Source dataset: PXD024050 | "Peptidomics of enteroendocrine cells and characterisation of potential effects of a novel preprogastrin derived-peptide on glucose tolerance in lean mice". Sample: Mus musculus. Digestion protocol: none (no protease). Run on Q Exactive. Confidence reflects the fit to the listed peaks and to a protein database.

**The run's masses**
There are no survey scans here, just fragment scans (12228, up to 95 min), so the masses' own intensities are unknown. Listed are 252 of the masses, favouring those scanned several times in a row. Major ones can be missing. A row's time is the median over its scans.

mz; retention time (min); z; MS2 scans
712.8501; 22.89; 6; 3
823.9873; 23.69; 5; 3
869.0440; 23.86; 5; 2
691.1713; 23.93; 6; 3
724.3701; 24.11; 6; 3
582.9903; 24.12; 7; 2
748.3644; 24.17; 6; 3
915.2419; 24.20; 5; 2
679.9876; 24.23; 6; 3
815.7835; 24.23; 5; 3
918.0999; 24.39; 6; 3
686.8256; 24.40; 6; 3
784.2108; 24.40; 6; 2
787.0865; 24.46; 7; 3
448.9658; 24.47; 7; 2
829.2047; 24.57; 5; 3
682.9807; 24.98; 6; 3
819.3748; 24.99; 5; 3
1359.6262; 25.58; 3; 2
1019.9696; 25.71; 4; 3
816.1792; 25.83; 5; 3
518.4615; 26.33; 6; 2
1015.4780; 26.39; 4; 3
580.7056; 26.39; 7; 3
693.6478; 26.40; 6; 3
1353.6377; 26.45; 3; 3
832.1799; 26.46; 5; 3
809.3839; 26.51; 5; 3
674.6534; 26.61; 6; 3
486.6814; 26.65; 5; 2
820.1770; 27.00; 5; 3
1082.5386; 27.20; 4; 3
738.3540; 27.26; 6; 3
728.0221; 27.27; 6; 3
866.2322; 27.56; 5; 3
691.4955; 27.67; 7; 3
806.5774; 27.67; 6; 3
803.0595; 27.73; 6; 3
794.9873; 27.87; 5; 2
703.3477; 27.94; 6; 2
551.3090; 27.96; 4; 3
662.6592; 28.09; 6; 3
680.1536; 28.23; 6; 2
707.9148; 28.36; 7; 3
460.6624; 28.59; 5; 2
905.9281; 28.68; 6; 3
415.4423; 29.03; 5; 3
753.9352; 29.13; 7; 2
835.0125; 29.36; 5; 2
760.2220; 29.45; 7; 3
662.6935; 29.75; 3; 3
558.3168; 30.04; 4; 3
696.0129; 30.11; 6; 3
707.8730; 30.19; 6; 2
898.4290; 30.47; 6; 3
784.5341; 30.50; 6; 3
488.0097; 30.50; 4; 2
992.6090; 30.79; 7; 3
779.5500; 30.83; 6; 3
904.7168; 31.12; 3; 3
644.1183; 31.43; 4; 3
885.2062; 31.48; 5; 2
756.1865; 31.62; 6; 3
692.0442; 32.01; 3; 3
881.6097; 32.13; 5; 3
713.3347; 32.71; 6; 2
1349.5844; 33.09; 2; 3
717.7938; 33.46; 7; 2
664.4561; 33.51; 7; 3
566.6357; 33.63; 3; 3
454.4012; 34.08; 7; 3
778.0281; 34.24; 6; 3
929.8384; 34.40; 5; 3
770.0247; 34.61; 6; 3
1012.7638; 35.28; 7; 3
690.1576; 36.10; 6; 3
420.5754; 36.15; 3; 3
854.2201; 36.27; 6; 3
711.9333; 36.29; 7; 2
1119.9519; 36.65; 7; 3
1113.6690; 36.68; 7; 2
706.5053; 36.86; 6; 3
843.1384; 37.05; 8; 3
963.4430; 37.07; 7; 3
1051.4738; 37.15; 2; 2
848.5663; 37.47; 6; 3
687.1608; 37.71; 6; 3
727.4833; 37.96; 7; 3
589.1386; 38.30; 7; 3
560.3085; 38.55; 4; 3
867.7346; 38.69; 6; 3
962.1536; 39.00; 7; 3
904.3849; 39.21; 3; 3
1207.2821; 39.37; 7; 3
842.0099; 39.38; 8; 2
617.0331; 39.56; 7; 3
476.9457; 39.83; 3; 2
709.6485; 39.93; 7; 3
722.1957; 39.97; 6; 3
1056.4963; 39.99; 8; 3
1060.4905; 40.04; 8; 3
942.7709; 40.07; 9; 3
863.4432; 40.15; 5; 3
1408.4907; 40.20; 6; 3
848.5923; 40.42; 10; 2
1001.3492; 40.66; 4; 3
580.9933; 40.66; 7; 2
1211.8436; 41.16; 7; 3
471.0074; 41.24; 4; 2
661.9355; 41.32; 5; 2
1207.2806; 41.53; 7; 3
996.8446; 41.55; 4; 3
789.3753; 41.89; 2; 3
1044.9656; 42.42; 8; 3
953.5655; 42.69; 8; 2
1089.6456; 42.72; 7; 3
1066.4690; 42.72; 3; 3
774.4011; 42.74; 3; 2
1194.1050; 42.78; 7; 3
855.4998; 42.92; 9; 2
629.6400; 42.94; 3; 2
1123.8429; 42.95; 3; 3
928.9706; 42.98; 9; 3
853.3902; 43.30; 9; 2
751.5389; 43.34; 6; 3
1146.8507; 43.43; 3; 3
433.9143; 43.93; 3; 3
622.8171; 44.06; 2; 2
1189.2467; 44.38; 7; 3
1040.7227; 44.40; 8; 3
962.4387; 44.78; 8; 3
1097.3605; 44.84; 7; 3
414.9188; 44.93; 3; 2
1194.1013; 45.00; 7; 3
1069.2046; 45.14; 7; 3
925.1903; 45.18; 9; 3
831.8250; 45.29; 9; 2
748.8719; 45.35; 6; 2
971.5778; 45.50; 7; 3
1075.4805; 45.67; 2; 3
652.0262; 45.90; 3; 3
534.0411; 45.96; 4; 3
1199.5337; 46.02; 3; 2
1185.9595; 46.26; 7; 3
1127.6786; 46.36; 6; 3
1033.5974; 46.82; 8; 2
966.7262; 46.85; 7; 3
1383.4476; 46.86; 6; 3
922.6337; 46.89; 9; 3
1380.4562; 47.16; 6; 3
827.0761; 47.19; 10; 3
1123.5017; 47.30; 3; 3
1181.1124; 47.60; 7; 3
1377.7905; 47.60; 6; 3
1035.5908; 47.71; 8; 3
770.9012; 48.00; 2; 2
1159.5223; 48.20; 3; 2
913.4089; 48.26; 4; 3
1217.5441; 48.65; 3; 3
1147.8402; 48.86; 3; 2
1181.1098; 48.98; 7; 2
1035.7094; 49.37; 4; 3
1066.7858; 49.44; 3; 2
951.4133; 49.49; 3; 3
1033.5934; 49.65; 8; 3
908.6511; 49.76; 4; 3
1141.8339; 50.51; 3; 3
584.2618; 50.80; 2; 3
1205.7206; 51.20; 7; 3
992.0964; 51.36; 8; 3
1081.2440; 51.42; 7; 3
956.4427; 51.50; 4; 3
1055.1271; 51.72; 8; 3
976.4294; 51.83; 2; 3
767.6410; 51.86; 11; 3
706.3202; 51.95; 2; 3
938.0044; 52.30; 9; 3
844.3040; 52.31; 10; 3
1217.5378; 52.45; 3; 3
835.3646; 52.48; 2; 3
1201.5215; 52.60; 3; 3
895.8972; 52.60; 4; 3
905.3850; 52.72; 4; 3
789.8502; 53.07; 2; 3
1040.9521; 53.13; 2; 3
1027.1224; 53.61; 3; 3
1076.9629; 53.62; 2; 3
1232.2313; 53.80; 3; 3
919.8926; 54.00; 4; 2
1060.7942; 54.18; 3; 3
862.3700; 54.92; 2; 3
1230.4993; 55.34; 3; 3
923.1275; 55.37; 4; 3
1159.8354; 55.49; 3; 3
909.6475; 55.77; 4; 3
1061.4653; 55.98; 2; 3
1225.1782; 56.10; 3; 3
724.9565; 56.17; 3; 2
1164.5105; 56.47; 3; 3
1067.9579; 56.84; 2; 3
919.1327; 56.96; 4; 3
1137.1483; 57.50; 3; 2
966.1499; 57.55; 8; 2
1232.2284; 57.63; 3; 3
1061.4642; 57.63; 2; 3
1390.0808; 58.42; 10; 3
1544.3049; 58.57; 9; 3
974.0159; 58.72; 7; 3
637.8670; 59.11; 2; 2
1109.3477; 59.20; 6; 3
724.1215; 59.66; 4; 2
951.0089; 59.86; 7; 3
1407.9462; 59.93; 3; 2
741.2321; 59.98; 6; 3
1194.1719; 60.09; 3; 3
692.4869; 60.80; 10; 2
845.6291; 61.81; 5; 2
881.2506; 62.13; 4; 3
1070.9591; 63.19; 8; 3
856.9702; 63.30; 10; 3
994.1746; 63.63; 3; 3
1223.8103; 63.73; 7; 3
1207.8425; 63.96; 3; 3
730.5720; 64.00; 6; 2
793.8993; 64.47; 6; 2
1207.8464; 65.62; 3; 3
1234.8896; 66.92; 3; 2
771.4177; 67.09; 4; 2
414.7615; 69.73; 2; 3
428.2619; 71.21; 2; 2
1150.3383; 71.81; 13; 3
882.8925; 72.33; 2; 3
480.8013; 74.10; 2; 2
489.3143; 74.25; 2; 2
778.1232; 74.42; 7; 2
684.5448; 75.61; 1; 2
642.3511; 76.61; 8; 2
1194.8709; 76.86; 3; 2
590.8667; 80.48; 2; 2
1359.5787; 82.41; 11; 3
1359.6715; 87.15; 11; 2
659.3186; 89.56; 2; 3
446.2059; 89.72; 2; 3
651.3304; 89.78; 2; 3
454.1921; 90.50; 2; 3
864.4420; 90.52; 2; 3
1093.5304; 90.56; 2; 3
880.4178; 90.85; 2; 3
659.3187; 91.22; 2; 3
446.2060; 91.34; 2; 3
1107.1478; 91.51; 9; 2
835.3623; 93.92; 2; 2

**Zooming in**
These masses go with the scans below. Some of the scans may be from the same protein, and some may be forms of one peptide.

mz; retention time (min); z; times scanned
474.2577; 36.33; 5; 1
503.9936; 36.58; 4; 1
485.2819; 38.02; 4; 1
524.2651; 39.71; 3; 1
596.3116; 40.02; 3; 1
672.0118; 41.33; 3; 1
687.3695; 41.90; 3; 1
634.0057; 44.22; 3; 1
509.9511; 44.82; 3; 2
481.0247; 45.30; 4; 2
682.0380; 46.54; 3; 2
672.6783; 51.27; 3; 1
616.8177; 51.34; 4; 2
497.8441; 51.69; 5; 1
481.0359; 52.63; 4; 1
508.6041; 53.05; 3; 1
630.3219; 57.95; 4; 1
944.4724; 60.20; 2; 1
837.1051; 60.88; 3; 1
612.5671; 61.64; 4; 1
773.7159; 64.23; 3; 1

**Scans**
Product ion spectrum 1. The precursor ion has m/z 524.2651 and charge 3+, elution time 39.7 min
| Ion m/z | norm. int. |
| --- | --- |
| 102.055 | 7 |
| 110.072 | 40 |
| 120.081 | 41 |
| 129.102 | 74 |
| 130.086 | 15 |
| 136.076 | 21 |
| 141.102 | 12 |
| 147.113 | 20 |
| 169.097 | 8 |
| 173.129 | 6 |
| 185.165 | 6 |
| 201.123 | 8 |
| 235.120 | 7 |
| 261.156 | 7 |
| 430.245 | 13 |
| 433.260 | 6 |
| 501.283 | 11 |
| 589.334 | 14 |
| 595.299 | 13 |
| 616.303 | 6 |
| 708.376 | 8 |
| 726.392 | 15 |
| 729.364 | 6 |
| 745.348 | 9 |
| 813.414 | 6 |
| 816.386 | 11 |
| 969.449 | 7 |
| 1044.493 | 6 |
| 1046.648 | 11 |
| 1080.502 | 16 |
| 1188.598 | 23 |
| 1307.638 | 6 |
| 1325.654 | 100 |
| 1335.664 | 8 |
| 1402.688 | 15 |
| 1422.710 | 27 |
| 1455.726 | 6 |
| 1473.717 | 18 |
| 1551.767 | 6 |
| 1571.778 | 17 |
First choice: PATEKDLAEDAPWK
Est. probability: 99%
Other possibilities: -
Protein: Filamin-A (Flna, Q8BTM8)
Peak annotations: 147.11 y1, 430.25 y3, 501.28 y4, 616.30 y5, 745.35 y6, 816.39 y7, 1044.49 y9, 1402.69 y12, 1473.72 y13, 169.10 b2, 129.10 y1-H2O, 130.09 y1-NH3, 1455.73 y13-H2O, 141.10 a2, 102.06 E immonium

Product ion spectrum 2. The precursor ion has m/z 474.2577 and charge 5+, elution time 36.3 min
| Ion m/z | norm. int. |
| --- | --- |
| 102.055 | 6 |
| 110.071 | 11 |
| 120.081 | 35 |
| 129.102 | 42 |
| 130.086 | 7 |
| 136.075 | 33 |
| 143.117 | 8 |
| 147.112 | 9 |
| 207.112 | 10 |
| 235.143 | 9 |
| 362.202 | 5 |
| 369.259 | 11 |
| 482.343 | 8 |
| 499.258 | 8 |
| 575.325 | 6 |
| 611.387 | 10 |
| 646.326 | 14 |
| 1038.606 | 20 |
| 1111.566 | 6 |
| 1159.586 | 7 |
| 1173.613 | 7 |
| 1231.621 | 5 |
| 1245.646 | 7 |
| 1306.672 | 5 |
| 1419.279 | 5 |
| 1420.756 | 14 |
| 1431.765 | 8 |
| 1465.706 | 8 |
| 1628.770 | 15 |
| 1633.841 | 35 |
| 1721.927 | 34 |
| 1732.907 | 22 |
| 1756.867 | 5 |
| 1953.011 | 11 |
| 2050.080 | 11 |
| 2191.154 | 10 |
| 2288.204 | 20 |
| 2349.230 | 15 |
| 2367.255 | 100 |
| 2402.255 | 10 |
First choice: RVIIEKYYTRLGNDFHTNK
Est. probability: 99%
Other possibilities: -
Protein: Small ribosomal subunit protein eS17 (Rps17, P63276)
Peak annotations: 147.11 y1, 362.20 y3, 499.26 y4, 646.33 y5, 1465.71 y12, 1628.77 y13, 1756.87 y14, 369.26 b3, 482.34 b4, 611.39 b5, 1721.93 b14, 129.10 y1-H2O, 130.09 y1-NH3, 120.08 b2-NH3++, 2367.26 parent, 102.06 E immonium, 110.07 H immonium, 136.08 Y immonium

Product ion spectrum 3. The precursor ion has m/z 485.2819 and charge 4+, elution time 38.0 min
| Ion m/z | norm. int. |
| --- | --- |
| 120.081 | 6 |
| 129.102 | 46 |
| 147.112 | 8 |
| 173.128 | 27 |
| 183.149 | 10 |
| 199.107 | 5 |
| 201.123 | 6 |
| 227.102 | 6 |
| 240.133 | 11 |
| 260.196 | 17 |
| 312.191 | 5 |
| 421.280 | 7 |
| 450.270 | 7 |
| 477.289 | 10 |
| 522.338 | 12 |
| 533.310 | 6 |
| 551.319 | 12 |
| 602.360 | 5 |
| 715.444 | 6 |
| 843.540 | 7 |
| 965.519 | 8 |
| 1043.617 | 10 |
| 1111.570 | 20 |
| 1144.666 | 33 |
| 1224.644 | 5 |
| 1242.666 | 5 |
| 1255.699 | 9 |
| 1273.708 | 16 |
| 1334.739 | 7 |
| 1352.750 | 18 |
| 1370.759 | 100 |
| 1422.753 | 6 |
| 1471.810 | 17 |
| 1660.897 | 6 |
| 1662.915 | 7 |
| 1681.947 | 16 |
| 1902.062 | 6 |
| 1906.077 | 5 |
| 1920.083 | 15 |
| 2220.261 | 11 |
First choice: QKPITPETAEKLARDLK
Est. probability: 99%
Other possibilities: -
Protein: Cell division control protein 42 homolog (Cdc42, P60766)
Peak annotations: 147.11 y1, 260.20 y2, 602.36 y5, 715.44 y6, 843.54 y7, 1043.62 y9, 1144.67 y10, 1273.71 y11, 1370.76 y12, 1471.81 y13, 1681.95 y15, 129.10 y1-H2O, 1255.70 y11-H2O, 1352.75 y12-H2O, 240.13 b2-NH3, 120.08 b2-H2O++, 450.27 b4-NH3, 551.32 b5-NH3, 1660.90 b15-H2O, 199.11 int(TP), 227.10 int(PE), 312.19 int(PIT)

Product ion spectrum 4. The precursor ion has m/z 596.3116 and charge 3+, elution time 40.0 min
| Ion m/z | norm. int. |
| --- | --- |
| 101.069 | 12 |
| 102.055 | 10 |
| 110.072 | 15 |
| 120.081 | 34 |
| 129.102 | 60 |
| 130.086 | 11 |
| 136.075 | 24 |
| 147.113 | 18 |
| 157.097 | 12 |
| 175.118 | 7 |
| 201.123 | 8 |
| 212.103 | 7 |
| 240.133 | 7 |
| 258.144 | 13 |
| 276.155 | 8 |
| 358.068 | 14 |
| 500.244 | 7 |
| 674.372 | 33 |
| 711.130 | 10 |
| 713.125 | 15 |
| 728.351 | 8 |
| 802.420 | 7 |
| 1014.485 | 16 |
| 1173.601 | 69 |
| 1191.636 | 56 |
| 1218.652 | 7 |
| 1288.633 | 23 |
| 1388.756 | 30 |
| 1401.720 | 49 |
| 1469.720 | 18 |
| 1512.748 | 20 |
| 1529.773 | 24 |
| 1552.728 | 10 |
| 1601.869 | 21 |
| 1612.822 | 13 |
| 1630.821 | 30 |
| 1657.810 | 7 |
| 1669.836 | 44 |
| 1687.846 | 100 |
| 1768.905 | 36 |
First choice: VGTQIDLRDDPSTIEK
Est. probability: 99%
Other possibilities: -
Protein: Cell division control protein 42 homolog (Cdc42, P60766)
Peak annotations: 147.11 y1, 276.16 y2, 674.37 y6, 1173.60 y10, 1288.63 y11, 1401.72 y12, 1529.77 y13, 1630.82 y14, 1687.85 y15, 157.10 b2, 258.14 b3, 130.09 y1-NH3, 1512.75 y13-NH3, 1612.82 y14-H2O, 1669.84 y15-H2O, 240.13 b3-H2O, 129.10 a2, 500.24 int(DLRD), 102.06 E immonium

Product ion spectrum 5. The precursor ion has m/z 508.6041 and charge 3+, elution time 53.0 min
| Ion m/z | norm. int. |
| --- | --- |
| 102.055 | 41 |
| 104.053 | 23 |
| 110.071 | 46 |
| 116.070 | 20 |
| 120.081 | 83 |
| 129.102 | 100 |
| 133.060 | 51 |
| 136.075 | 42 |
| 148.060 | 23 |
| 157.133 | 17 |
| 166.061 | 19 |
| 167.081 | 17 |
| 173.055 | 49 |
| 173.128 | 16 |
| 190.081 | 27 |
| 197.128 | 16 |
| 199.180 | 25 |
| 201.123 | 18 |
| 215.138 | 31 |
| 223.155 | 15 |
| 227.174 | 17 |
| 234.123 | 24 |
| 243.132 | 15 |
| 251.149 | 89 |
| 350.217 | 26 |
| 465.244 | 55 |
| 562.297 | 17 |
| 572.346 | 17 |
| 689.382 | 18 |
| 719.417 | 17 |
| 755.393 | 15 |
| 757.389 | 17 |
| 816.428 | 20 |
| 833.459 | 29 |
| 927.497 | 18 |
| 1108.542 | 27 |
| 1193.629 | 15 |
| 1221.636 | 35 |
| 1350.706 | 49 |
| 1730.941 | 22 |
First choice: LHVDPENFRLLGN
Est. probability: 99%
Other possibilities: -
Protein: Hemoglobin fetal subunit beta (P02081, Bos taurus) (or a close relative), a common contaminant
Peak annotations: 133.06 y1, 190.08 y2, 572.35 y5, 719.42 y6, 833.46 y7, 251.15 b2, 350.22 b3, 465.24 b4, 562.30 b5, 1108.54 b9, 1221.64 b10, 173.06 y2-NH3, 816.43 y7-NH3, 223.16 a2, 199.18 int(LL-CO), 227.17 int(LL), 102.06 E immonium, 110.07 H immonium, 120.08 F immonium

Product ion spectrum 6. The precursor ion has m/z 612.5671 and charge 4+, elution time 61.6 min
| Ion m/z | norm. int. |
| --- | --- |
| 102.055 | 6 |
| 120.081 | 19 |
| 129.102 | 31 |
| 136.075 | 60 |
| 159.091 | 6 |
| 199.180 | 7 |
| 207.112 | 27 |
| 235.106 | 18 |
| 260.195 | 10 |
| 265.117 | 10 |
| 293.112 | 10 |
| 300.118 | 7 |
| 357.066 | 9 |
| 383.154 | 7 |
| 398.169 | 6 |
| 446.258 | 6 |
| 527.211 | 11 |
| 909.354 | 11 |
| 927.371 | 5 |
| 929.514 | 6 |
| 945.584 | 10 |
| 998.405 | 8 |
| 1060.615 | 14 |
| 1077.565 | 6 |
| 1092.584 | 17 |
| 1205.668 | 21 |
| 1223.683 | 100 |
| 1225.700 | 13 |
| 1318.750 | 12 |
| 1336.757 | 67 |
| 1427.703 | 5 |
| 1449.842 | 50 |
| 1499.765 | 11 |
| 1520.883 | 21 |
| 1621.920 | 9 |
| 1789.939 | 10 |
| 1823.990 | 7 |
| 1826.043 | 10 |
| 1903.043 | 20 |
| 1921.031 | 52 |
First choice: YAYEPSDTALLYDNMKKALKL
Est. probability: 99%
Other possibilities: -
Protein: Anterior gradient protein 2 homolog (Agr2, O88312)
Peak annotations: 260.20 y2, 945.58 y8, 1060.62 y9, 1223.68 y10, 1336.76 y11, 446.26 y11+++, 1449.84 y12, 1520.88 y13, 1621.92 y14, 1823.99 y16, 1921.03 y17, 235.11 b2, 398.17 b3, 527.21 b4, 927.37 b8, 998.41 b9, 1205.67 y10-H2O, 1318.75 y11-H2O, 1903.04 y17-H2O, 909.35 b8-H2O, 207.11 a2, 265.12 int(YE-CO), 293.11 int(YE), 300.12 int(PSD), 102.06 E immonium, 136.08 Y immonium

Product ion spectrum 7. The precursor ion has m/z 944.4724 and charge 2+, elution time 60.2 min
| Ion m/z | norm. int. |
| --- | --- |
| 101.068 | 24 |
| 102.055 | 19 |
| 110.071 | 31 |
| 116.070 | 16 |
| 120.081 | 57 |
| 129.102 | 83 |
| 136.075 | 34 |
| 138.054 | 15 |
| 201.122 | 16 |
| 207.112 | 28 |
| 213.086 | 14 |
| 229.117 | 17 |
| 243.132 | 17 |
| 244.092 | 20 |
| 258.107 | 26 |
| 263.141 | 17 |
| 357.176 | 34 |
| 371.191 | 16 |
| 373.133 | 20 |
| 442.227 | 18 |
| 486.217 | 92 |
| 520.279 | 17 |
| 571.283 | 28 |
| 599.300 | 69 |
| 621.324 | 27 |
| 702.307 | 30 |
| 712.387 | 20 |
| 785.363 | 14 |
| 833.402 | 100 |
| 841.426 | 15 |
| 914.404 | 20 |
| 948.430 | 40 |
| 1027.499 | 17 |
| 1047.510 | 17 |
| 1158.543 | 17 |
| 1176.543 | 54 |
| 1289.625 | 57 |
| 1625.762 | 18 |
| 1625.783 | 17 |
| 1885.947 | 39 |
First choice: LDQEIIEVDPDTKEML
Est. probability: 90%
Other possibilities: -
Protein: Small ribosomal subunit protein eS17 (Rps17, P63276)
Peak annotations: 263.14 y2, 520.28 y4, 621.32 y5, 833.40 y7, 948.43 y8, 1176.54 y10, 1289.63 y11, 229.12 b2, 357.18 b3, 486.22 b4, 599.30 b5, 712.39 b6, 841.43 b7, 1625.78 b14, 201.12 a2, 213.09 int(DP), 243.13 int(EI), 244.09 int(DQ), 258.11 int(QE), 371.19 int(QEI), 373.13 int(DQE), 442.23 int(PDTK), 702.31 int(PDTKEM), 102.06 E immonium

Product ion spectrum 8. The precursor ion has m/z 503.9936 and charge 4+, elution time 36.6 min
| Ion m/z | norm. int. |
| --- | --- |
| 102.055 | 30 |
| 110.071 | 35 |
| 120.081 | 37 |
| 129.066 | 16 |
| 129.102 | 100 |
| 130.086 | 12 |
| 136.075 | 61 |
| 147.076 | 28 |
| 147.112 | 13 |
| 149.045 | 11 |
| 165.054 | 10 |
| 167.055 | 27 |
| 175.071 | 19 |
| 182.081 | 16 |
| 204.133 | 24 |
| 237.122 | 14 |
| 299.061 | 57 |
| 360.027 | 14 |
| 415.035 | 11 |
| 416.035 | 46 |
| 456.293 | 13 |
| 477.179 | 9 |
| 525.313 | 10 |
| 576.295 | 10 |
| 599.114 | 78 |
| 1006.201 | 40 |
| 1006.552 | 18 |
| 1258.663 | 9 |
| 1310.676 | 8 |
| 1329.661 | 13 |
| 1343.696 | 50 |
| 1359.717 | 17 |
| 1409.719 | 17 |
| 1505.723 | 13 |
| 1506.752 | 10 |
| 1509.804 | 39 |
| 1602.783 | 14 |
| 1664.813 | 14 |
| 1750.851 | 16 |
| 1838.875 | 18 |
First choice: SSSSSAYPKYLEHLSGDGK
Est. probability: 90%
Other possibilities: -
Protein: ATP-dependent 6-phosphofructokinase, platelet type (Pfkp, Q9WUA3)
Peak annotations: 147.11 y1, 204.13 y2, 576.30 y6, 1343.70 y12, 1506.75 y13, 1664.81 y15, 1838.88 y17, 175.07 b2, 129.10 y1-H2O, 130.09 y1-NH3, 147.08 a2, 102.06 E immonium, 110.07 H immonium, 136.08 Y immonium

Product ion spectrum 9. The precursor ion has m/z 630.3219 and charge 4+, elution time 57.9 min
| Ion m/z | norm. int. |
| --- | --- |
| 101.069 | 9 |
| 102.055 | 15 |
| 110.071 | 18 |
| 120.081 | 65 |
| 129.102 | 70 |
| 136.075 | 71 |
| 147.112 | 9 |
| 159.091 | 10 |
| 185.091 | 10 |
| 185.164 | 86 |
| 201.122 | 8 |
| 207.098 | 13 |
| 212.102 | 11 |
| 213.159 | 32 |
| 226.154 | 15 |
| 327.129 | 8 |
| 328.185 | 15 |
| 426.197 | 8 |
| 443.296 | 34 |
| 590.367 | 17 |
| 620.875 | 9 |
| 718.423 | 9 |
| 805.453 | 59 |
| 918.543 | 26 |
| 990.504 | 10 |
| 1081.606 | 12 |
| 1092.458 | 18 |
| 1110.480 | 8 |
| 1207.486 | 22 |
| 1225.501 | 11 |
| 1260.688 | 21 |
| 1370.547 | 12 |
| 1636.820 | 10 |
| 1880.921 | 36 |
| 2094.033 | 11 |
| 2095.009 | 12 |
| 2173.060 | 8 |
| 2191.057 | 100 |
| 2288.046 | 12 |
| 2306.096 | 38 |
First choice: IVDPNVDEHSVMTYLSQFPKAK
Est. probability: 99%
Other possibilities: -
Protein: Filamin-A (Flna, Q8BTM8) (or a close relative)
Peak annotations: 147.11 y1, 443.30 y4, 590.37 y5, 718.42 y6, 805.45 y7, 918.54 y8, 1081.61 y9, 1636.82 y14, 1880.92 y16, 990.50 y17++, 2094.03 y18, 2191.06 y19, 2306.10 y20, 213.16 b2, 328.19 b3, 2173.06 b19, 129.10 y1-H2O, 201.12 y2-NH3, 185.16 a2, 212.10 int(PN), 226.15 int(PK), 327.13 int(DPN), 426.20 int(VDPN), 101.07 Q immonium, 102.06 E immonium, 110.07 H immonium, 120.08 F immonium, 136.08 Y immonium

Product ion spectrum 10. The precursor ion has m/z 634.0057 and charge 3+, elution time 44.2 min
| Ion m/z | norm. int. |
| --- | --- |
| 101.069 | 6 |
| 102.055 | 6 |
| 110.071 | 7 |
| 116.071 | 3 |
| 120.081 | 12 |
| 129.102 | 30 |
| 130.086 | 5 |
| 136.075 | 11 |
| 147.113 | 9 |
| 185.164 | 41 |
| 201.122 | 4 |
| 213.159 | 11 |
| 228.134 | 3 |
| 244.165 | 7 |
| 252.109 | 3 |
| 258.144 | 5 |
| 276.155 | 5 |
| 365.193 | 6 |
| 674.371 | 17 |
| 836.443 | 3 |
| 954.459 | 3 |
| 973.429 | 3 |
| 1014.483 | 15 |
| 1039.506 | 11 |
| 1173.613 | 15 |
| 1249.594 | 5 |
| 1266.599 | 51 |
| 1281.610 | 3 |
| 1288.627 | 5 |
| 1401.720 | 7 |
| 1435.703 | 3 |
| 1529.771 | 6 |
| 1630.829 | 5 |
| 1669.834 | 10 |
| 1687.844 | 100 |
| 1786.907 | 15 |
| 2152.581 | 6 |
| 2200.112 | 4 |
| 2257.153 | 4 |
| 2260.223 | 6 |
Compared with scan 4, the neutral mass is about 113.08 Da heavier. Shared peaks include scan 4's y2, y6, y10, y11, y12, y13, y14 and y15.
First choice: LVGTQIDLRDDPSTIEK
Est. probability: 99%
Other possibilities: -
Protein: Cell division control protein 42 homolog (Cdc42, P60766)
Peak annotations: 147.11 y1, 276.16 y2, 674.37 y6, 1173.61 y10, 1288.63 y11, 1401.72 y12, 1529.77 y13, 1630.83 y14, 1687.84 y15, 1786.91 y16, 213.16 b2, 129.10 y1-H2O, 130.09 y1-NH3, 258.14 y2-H2O, 1669.83 y15-H2O, 185.16 a2, 102.06 E immonium

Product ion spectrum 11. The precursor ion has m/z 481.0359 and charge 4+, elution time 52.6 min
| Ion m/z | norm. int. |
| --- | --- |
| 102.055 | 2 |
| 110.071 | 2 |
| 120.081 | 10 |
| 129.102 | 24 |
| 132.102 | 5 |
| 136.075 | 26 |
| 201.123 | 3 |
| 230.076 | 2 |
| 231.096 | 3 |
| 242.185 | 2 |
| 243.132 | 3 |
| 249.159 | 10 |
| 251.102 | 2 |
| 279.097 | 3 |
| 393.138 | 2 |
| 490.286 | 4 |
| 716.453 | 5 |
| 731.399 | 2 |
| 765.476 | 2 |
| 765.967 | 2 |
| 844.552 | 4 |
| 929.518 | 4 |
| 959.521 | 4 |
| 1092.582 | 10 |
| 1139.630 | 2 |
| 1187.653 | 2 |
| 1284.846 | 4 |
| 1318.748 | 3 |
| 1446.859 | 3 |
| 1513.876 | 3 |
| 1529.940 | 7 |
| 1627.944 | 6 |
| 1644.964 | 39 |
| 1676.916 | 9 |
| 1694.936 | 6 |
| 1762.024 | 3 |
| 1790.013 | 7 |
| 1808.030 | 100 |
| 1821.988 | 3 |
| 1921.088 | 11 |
First choice: LYDNMKKALKLLKTEL
Est. probability: 99%
Other possibilities: -
Protein: Anterior gradient protein 2 homolog (Agr2, O88312)
Peak annotations: 132.10 y1, 490.29 y4, 716.45 y6, 844.55 y7, 1284.85 y11, 1529.94 y13, 765.48 y13++, 1644.96 y14, 1808.03 y15, 1318.75 b11, 1790.01 b15, 243.13 y2-H2O, 1627.94 y14-NH3, 1187.65 b10-H2O, 249.16 a2, 1762.02 a15, 230.08 int(DN), 231.10 int(TE), 242.19 int(LK), 251.10 int(YD-CO), 279.10 int(YD), 393.14 int(YDN), 102.06 E immonium, 136.08 Y immonium

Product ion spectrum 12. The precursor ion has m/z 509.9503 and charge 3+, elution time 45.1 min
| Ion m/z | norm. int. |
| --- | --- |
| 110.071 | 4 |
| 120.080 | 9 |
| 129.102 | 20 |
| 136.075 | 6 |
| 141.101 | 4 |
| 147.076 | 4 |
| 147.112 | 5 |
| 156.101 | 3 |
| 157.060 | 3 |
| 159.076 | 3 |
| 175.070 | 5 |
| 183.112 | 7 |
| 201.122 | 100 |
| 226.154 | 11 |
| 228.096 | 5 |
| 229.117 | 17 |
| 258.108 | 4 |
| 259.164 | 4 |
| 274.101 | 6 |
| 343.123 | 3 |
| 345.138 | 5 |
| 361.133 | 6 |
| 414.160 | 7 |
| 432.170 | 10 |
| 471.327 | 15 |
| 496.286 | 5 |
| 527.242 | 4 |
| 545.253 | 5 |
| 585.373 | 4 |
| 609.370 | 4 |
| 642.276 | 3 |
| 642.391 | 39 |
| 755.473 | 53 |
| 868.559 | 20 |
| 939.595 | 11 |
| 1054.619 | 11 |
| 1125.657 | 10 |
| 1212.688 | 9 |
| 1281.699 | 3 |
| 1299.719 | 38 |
First choice: DLSSADAILGNPKVK
Est. probability: 99%
Other possibilities: -
Protein: Hemoglobin fetal subunit beta (P02081, Bos taurus) (or a close relative), a common contaminant
Peak annotations: 147.11 y1, 471.33 y4, 585.37 y5, 642.39 y6, 755.47 y7, 868.56 y8, 939.60 y9, 1054.62 y10, 1125.66 y11, 1212.69 y12, 1299.72 y13, 229.12 b2, 129.10 y1-H2O, 1281.70 y13-H2O, 642.28 b7-H2O, 201.12 a2, 147.08 int(SS-CO), 157.06 int(SS-H2O), 159.08 int(SA), 175.07 int(SS), 226.15 int(PK), 258.11 int(ADA), 274.10 int(SAD), 345.14 int(SADA), 361.13 int(SSAD)

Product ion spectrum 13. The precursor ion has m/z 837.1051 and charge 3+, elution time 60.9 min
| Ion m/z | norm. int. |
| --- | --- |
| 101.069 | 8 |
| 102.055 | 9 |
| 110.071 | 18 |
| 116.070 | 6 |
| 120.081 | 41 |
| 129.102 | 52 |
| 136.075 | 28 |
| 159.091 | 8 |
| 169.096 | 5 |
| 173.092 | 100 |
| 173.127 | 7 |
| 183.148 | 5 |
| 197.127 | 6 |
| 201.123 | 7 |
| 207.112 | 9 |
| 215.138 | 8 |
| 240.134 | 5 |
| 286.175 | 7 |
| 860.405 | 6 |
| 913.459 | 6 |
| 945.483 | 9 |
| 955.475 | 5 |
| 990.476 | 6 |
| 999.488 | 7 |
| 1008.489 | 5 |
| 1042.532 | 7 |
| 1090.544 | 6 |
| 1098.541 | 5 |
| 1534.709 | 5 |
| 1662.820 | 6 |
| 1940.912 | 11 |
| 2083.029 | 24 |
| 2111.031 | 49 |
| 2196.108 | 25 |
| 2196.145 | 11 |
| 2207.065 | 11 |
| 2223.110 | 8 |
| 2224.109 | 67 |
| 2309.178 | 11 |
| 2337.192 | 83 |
First choice: ISKEEAMRWFQQKYDGIILPG
Est. probability: 90%
Other possibilities: -
Protein: Large ribosomal subunit protein uL5 (Rpl11, Q9CXW4)
Peak annotations: 173.09 y2, 286.18 y3, 2309.18 y19, 201.12 b2, 945.48 b8, 1662.82 b13, 913.46 b14++, 1940.91 b15, 999.49 b16++, 2111.03 b17, 2224.11 b18, 2337.19 b19, 990.48 b16-H2O++, 2207.07 b18-NH3, 173.13 a2, 2083.03 a17, 2196.11 a18, 101.07 Q immonium, 102.06 E immonium, 120.08 F immonium, 136.08 Y immonium, 159.09 W immonium

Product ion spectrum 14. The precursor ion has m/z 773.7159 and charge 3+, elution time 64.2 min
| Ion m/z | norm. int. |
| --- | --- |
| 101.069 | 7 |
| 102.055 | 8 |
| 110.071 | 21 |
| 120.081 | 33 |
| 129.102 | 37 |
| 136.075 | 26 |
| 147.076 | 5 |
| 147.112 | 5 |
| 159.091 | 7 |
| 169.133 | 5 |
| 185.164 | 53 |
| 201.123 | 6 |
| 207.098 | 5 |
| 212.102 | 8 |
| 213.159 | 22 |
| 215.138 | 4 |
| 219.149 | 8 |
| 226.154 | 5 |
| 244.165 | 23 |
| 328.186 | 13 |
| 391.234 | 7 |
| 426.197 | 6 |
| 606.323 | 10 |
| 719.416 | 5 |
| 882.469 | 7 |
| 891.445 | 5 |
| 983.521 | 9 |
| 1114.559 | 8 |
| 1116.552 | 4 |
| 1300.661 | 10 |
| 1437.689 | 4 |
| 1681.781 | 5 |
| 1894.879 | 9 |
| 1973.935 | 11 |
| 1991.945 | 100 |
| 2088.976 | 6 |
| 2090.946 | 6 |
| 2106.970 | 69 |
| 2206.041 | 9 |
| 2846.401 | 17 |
Relative to scan 9, this peptide measures about 199.13 Da lighter. Recurring here: that scan's b2, b3 and y1. Shifted by that mass: scan 9's y4 to 244.17 (y2 here), y5 to 391.23 (y3 here), y7 to 606.32 (y5 here), y8 to 719.42 (y6 here), y9 to 882.47 (y7 here).
First choice: IVDPNVDEHSVMTYLSQFPK
Est. probability: 99%
Other possibilities: -
Protein: Filamin-A (Flna, Q8BTM8) (or a close relative)
Peak annotations: 147.11 y1, 244.17 y2, 391.23 y3, 606.32 y5, 719.42 y6, 882.47 y7, 983.52 y8, 1114.56 y9, 1300.66 y11, 1681.78 y14, 1894.88 y16, 1991.95 y17, 2106.97 y18, 2206.04 y19, 213.16 b2, 328.19 b3, 129.10 y1-H2O, 226.15 y2-H2O, 1973.94 y17-H2O, 2088.98 y18-H2O, 185.16 a2, 201.12 int(LS), 212.10 int(PN), 426.20 int(VDPN), 101.07 Q immonium, 102.06 E immonium, 110.07 H immonium, 120.08 F immonium, 136.08 Y immonium

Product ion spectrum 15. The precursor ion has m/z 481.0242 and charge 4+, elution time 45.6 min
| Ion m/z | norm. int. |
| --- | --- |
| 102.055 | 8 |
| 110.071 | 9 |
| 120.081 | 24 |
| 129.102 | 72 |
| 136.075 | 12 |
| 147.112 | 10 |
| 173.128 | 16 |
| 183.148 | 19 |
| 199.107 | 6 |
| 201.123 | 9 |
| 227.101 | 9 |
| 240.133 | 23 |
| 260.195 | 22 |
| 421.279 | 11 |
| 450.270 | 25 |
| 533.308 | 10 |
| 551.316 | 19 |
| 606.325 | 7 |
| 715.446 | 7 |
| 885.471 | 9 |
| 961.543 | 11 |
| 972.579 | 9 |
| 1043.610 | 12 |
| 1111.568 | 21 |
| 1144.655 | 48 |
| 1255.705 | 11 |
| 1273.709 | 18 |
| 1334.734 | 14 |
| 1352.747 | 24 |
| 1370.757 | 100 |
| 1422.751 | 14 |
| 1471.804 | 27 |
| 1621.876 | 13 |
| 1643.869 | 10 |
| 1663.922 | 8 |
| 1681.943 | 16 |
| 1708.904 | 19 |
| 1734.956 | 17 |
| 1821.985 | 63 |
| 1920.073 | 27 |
Compared with scan 3, this peptide measures about 17.03 Da lighter. The peaks in common include scan 3's y2, y6, y9, y10, y11, y12, y13 and y15.
First choice: (-17.03)-QKPITPETAEKLARDLK
Est. probability: 99%
Other possibilities: -
Protein: Cell division control protein 42 homolog (Cdc42, P60766)
Peak annotations: 147.11 y1, 260.20 y2, 715.45 y6, 972.58 y8, 1043.61 y9, 1144.66 y10, 1273.71 y11, 1370.76 y12, 1471.80 y13, 1681.94 y15, 240.13 b2, 450.27 b4, 551.32 b5, 129.10 y1-H2O, 1255.71 y11-H2O, 1352.75 y12-H2O, 1663.92 y15-H2O, 533.31 b5-H2O, 1643.87 b15-H2O, 199.11 int(TP), 227.10 int(PE), 102.06 E immonium

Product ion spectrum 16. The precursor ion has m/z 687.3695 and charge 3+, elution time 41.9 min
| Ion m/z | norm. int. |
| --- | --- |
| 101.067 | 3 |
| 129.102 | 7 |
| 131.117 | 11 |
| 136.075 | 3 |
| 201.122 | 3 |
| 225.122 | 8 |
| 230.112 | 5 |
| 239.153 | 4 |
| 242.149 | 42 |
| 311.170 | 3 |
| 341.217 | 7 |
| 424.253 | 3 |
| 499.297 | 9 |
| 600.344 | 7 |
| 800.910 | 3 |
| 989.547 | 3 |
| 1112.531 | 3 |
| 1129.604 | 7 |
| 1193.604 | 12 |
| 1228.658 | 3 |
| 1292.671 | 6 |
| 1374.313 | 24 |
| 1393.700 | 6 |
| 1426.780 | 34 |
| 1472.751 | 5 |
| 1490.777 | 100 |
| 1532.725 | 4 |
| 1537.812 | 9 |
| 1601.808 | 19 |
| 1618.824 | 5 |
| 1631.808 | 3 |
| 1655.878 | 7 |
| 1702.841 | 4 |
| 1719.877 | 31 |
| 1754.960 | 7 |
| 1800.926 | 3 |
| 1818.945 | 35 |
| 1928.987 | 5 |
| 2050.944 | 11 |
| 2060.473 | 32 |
First choice: LQVTQPTVGM(+15.99)NFKTPRGAV
Est. probability: 99%
Other possibilities: -
Protein: Small ribosomal subunit protein eS17 (Rps17, P63276)
Peak annotations: 499.30 y5, 600.34 y6, 989.55 y9, 1193.60 y11, 1292.67 y12, 1490.78 y14, 1618.82 y15, 1719.88 y16, 1818.95 y17, 242.15 b2, 341.22 b3, 1129.60 y11-CH4SO, 1426.78 y14-CH4SO, 1472.75 y14-H2O, 1601.81 y15-NH3, 800.91 y15-H2O++, 1655.88 y16-CH4SO, 1702.84 y16-NH3, 1800.93 y17-H2O, 1928.99 y18-H2O, 225.12 b2-NH3, 424.25 b4-H2O, 201.12 int(VT), 230.11 int(TQ)

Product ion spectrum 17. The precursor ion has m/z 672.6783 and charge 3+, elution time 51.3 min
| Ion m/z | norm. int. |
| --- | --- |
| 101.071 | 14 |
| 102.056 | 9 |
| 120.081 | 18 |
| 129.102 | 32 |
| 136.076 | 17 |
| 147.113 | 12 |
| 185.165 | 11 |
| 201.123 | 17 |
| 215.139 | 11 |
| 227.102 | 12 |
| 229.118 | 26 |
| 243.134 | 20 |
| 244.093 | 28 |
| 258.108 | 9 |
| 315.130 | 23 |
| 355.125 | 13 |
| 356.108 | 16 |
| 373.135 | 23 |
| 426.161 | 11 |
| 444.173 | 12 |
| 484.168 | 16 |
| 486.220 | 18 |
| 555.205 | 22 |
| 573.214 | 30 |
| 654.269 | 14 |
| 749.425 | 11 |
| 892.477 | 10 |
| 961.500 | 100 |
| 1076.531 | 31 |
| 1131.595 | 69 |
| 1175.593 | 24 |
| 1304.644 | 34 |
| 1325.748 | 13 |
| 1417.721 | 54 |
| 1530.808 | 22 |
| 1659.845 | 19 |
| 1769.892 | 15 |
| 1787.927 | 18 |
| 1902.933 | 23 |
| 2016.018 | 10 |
Relative to scan 7, the neutral mass is about 128.08 Da heavier. The peaks in common include scan 7's b2 and b4. Shifted by that mass: scan 7's y7 to 961.50 (y8 here), y8 to 1076.53 (y9 here), y10 to 1304.64 (y11 here), y11 to 1417.72 (y12 here).
First choice: LDQEIIEVDPDTKEMLK
Est. probability: 99%
Other possibilities: -
Protein: Small ribosomal subunit protein eS17 (Rps17, P63276)
Peak annotations: 147.11 y1, 749.43 y6, 961.50 y8, 1076.53 y9, 1175.59 y10, 1304.64 y11, 1417.72 y12, 1530.81 y13, 1659.85 y14, 1787.93 y15, 1902.93 y16, 229.12 b2, 486.22 b4, 129.10 y1-H2O, 1769.89 y15-H2O, 201.12 a2, 2016.02 parent, 215.14 int(EI-CO), 243.13 int(EI), 244.09 int(DQ), 258.11 int(QE), 355.13 int(DQE-H2O), 373.14 int(DQE), 101.07 Q immonium, 102.06 E immonium

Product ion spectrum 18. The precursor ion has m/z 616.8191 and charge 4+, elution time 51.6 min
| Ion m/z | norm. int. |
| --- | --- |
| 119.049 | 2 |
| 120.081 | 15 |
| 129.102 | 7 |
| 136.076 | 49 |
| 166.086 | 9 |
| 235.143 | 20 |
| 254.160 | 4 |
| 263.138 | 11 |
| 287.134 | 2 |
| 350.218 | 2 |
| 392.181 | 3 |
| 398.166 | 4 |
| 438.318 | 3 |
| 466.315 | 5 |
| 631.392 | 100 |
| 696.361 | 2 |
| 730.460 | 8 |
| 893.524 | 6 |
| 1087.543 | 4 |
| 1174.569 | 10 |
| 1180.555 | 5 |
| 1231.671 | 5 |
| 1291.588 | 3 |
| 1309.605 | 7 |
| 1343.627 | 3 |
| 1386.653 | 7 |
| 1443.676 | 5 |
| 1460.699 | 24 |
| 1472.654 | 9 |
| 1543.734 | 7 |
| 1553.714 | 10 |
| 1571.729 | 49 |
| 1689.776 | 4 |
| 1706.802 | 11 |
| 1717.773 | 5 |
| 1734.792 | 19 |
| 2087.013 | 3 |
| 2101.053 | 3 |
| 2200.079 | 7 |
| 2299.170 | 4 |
First choice: VYETTDKHLSPDGQYVPRIVF
Est. probability: 99%
Other possibilities: -
Protein: Anterior gradient protein 2 homolog (Agr2, O88312)
Peak annotations: 166.09 y1, 631.39 y5, 730.46 y6, 893.52 y7, 263.14 b2, 392.18 b3, 1087.54 b9, 1174.57 b10, 1386.65 b12, 1443.68 b13, 1571.73 b14, 1734.79 b15, 2087.01 b18, 2299.17 b20, 1553.71 b14-H2O, 1717.77 b15-NH3, 235.14 a2, 1543.73 a14, 1706.80 a15, 254.16 int(PR), 398.17 int(PDGQ), 466.32 int(VPRI), 120.08 F immonium, 136.08 Y immonium

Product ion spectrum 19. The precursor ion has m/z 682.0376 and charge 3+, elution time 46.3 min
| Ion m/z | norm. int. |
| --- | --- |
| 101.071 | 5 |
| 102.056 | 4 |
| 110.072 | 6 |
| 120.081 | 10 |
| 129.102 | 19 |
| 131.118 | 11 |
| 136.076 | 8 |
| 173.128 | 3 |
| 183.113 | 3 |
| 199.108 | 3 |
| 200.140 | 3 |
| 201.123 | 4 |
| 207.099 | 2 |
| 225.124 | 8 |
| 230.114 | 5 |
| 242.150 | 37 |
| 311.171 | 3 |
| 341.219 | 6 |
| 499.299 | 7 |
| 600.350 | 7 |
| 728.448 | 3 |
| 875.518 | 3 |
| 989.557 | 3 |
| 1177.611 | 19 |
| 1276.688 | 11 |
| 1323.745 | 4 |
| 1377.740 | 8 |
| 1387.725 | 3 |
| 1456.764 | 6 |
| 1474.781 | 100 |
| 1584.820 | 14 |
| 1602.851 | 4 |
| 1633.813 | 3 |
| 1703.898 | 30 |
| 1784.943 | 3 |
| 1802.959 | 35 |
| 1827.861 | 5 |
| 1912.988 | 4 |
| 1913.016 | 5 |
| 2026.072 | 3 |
Against scan 16, the neutral mass is about 16.00 Da lighter. Recurring here: scan 16's b2, b3, y5, y6 and y9. Shifted by that mass: that scan's y11 to 1177.61, y12 to 1276.69, y14 to 1474.78, y15 to 1602.85, y16 to 1703.90.
First choice: LQVTQPTVGMNFKTPRGAV
Est. probability: 99%
Other possibilities: -
Protein: Small ribosomal subunit protein eS17 (Rps17, P63276)
Peak annotations: 499.30 y5, 600.35 y6, 728.45 y7, 875.52 y8, 989.56 y9, 1177.61 y11, 1276.69 y12, 1377.74 y13, 1474.78 y14, 1602.85 y15, 1703.90 y16, 1802.96 y17, 242.15 b2, 341.22 b3, 1456.76 y14-H2O, 1584.82 y15-H2O, 1784.94 y17-H2O, 1913.02 y18-H2O, 225.12 b2-NH3, 173.13 int(VT-CO), 183.11 int(VT-H2O), 199.11 int(PT), 201.12 int(VT), 230.11 int(TQ), 101.07 Q immonium, 120.08 F immonium

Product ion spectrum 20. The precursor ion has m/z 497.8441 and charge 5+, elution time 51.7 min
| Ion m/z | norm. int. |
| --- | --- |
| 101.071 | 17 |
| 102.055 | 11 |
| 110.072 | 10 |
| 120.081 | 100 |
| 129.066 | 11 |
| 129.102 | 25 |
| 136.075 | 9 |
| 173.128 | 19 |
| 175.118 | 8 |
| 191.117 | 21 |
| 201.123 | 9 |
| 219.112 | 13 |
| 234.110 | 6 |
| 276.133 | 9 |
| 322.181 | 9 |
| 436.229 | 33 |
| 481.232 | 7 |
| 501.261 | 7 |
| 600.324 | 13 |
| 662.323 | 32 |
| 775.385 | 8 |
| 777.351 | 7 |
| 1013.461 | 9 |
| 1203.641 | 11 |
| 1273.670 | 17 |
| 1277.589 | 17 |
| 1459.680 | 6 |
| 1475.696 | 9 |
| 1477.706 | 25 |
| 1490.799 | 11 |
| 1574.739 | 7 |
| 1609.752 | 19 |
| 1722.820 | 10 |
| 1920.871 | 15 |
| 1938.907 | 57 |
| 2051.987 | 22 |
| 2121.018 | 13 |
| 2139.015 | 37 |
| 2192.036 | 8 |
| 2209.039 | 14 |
First choice: AFASLSELHC(+57.02)DKLHVDPENFR
Est. probability: 90%
Other possibilities: -
Protein: Hemoglobin fetal subunit beta (P02081, Bos taurus) (or a close relative), a common contaminant
Peak annotations: 175.12 y1, 322.18 y2, 436.23 y3, 662.32 y5, 777.35 y6, 1013.46 y8, 219.11 b2, 1609.75 b14, 191.12 a2, 102.06 E immonium, 110.07 H immonium, 120.08 F immonium

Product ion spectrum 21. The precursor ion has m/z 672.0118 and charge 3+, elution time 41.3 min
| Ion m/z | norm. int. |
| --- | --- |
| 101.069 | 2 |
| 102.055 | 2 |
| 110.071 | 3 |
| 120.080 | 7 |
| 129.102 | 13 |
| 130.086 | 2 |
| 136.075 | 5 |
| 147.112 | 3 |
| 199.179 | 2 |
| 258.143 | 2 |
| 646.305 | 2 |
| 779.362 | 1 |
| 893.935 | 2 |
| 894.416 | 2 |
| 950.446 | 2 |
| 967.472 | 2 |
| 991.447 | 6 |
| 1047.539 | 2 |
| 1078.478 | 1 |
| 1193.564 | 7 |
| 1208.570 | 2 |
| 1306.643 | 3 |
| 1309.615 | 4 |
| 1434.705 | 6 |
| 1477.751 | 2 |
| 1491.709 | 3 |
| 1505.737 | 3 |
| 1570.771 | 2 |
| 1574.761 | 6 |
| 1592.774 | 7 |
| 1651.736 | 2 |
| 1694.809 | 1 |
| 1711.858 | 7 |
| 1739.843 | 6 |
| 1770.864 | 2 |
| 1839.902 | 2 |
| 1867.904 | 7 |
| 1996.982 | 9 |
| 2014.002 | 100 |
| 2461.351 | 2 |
First choice: RRFGSEFSPELQASFQK
Est. probability: 99%
Other possibilities: -
Protein: Hemoglobin fetal subunit beta (P02081, Bos taurus) (or a close relative), a common contaminant
Peak annotations: 147.11 y1, 1047.54 y9, 967.47 b8, 1193.56 b10, 1306.64 b11, 1434.71 b12, 1505.74 b13, 1592.77 b14, 1739.84 b15, 1867.90 b16, 129.10 y1-H2O, 130.09 y1-NH3, 258.14 y2-NH3, 1839.90 y16-H2O, 950.45 b8-NH3, 1574.76 b14-H2O, 1477.75 a13, 2014.00 parent, 101.07 Q immonium, 102.06 E immonium, 120.08 F immonium

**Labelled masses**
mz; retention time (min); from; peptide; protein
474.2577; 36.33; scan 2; RVIIEKYYTRLGNDFHTNK; Rps17
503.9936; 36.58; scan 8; SSSSSAYPKYLEHLSGDGK; Pfkp
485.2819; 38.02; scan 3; QKPITPETAEKLARDLK; Cdc42
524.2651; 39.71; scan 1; PATEKDLAEDAPWK; Flna
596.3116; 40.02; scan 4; VGTQIDLRDDPSTIEK; Cdc42
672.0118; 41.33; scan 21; RRFGSEFSPELQASFQK; Hemoglobin fetal subunit beta (P02081) of Bos taurus (or a close relative), a contaminant
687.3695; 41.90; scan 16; LQVTQPTVGM(+15.99)NFKTPRGAV; Rps17
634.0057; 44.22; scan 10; LVGTQIDLRDDPSTIEK; Cdc42
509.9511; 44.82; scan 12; DLSSADAILGNPKVK; Hemoglobin fetal subunit beta (P02081) of Bos taurus (or a close relative), a contaminant
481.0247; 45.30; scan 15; (-17.03)-QKPITPETAEKLARDLK; Cdc42
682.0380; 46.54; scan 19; LQVTQPTVGMNFKTPRGAV; Rps17
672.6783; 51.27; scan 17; LDQEIIEVDPDTKEMLK; Rps17
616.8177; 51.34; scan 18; VYETTDKHLSPDGQYVPRIVF; Agr2
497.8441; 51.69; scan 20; AFASLSELHC(+57.02)DKLHVDPENFR; Hemoglobin fetal subunit beta (P02081) of Bos taurus (or a close relative), a contaminant
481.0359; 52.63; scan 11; LYDNMKKALKLLKTEL; Agr2
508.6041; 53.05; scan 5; LHVDPENFRLLGN; Hemoglobin fetal subunit beta (P02081) of Bos taurus (or a close relative), a contaminant
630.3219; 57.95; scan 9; IVDPNVDEHSVMTYLSQFPKAK; Flna (or a close relative)
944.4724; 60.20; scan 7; LDQEIIEVDPDTKEML; Rps17
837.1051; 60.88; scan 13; ISKEEAMRWFQQKYDGIILPG; Rpl11
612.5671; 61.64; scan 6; YAYEPSDTALLYDNMKKALKL; Agr2
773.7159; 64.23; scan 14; IVDPNVDEHSVMTYLSQFPK; Flna (or a close relative)

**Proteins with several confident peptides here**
- Scans 1, 9 and 14: 3 peptides of Filamin-A (Flna, Q8BTM8). These scans cover residues 29-42 and 247-268 of its 2647 residues. 2 of the peptides could also come from a close relative.
- Scans 2, 7, 16, 17 and 19: 4 peptides of Small ribosomal subunit protein eS17 (Rps17, P63276). These scans cover residues 14-32, 91-107 and 117-135 of its 135 residues.
- Scans 3, 4, 10 and 15: 3 peptides of Cell division control protein 42 homolog (Cdc42, P60766). These scans cover residues 112-128 and 134-150 of its 191 residues.
- Scans 5, 12, 20 and 21: 4 peptides of Hemoglobin fetal subunit beta (P02081, Bos taurus), a common contaminant. These scans cover residues 46-60, 83-107 and 115-131 of its 145 residues. 1 of the peptides could also come from a close relative.
- Scans 6, 11 and 18: 3 peptides of Anterior gradient protein 2 homolog (Agr2, O88312). These scans cover residues 110-130 and 150-175 of its 175 residues.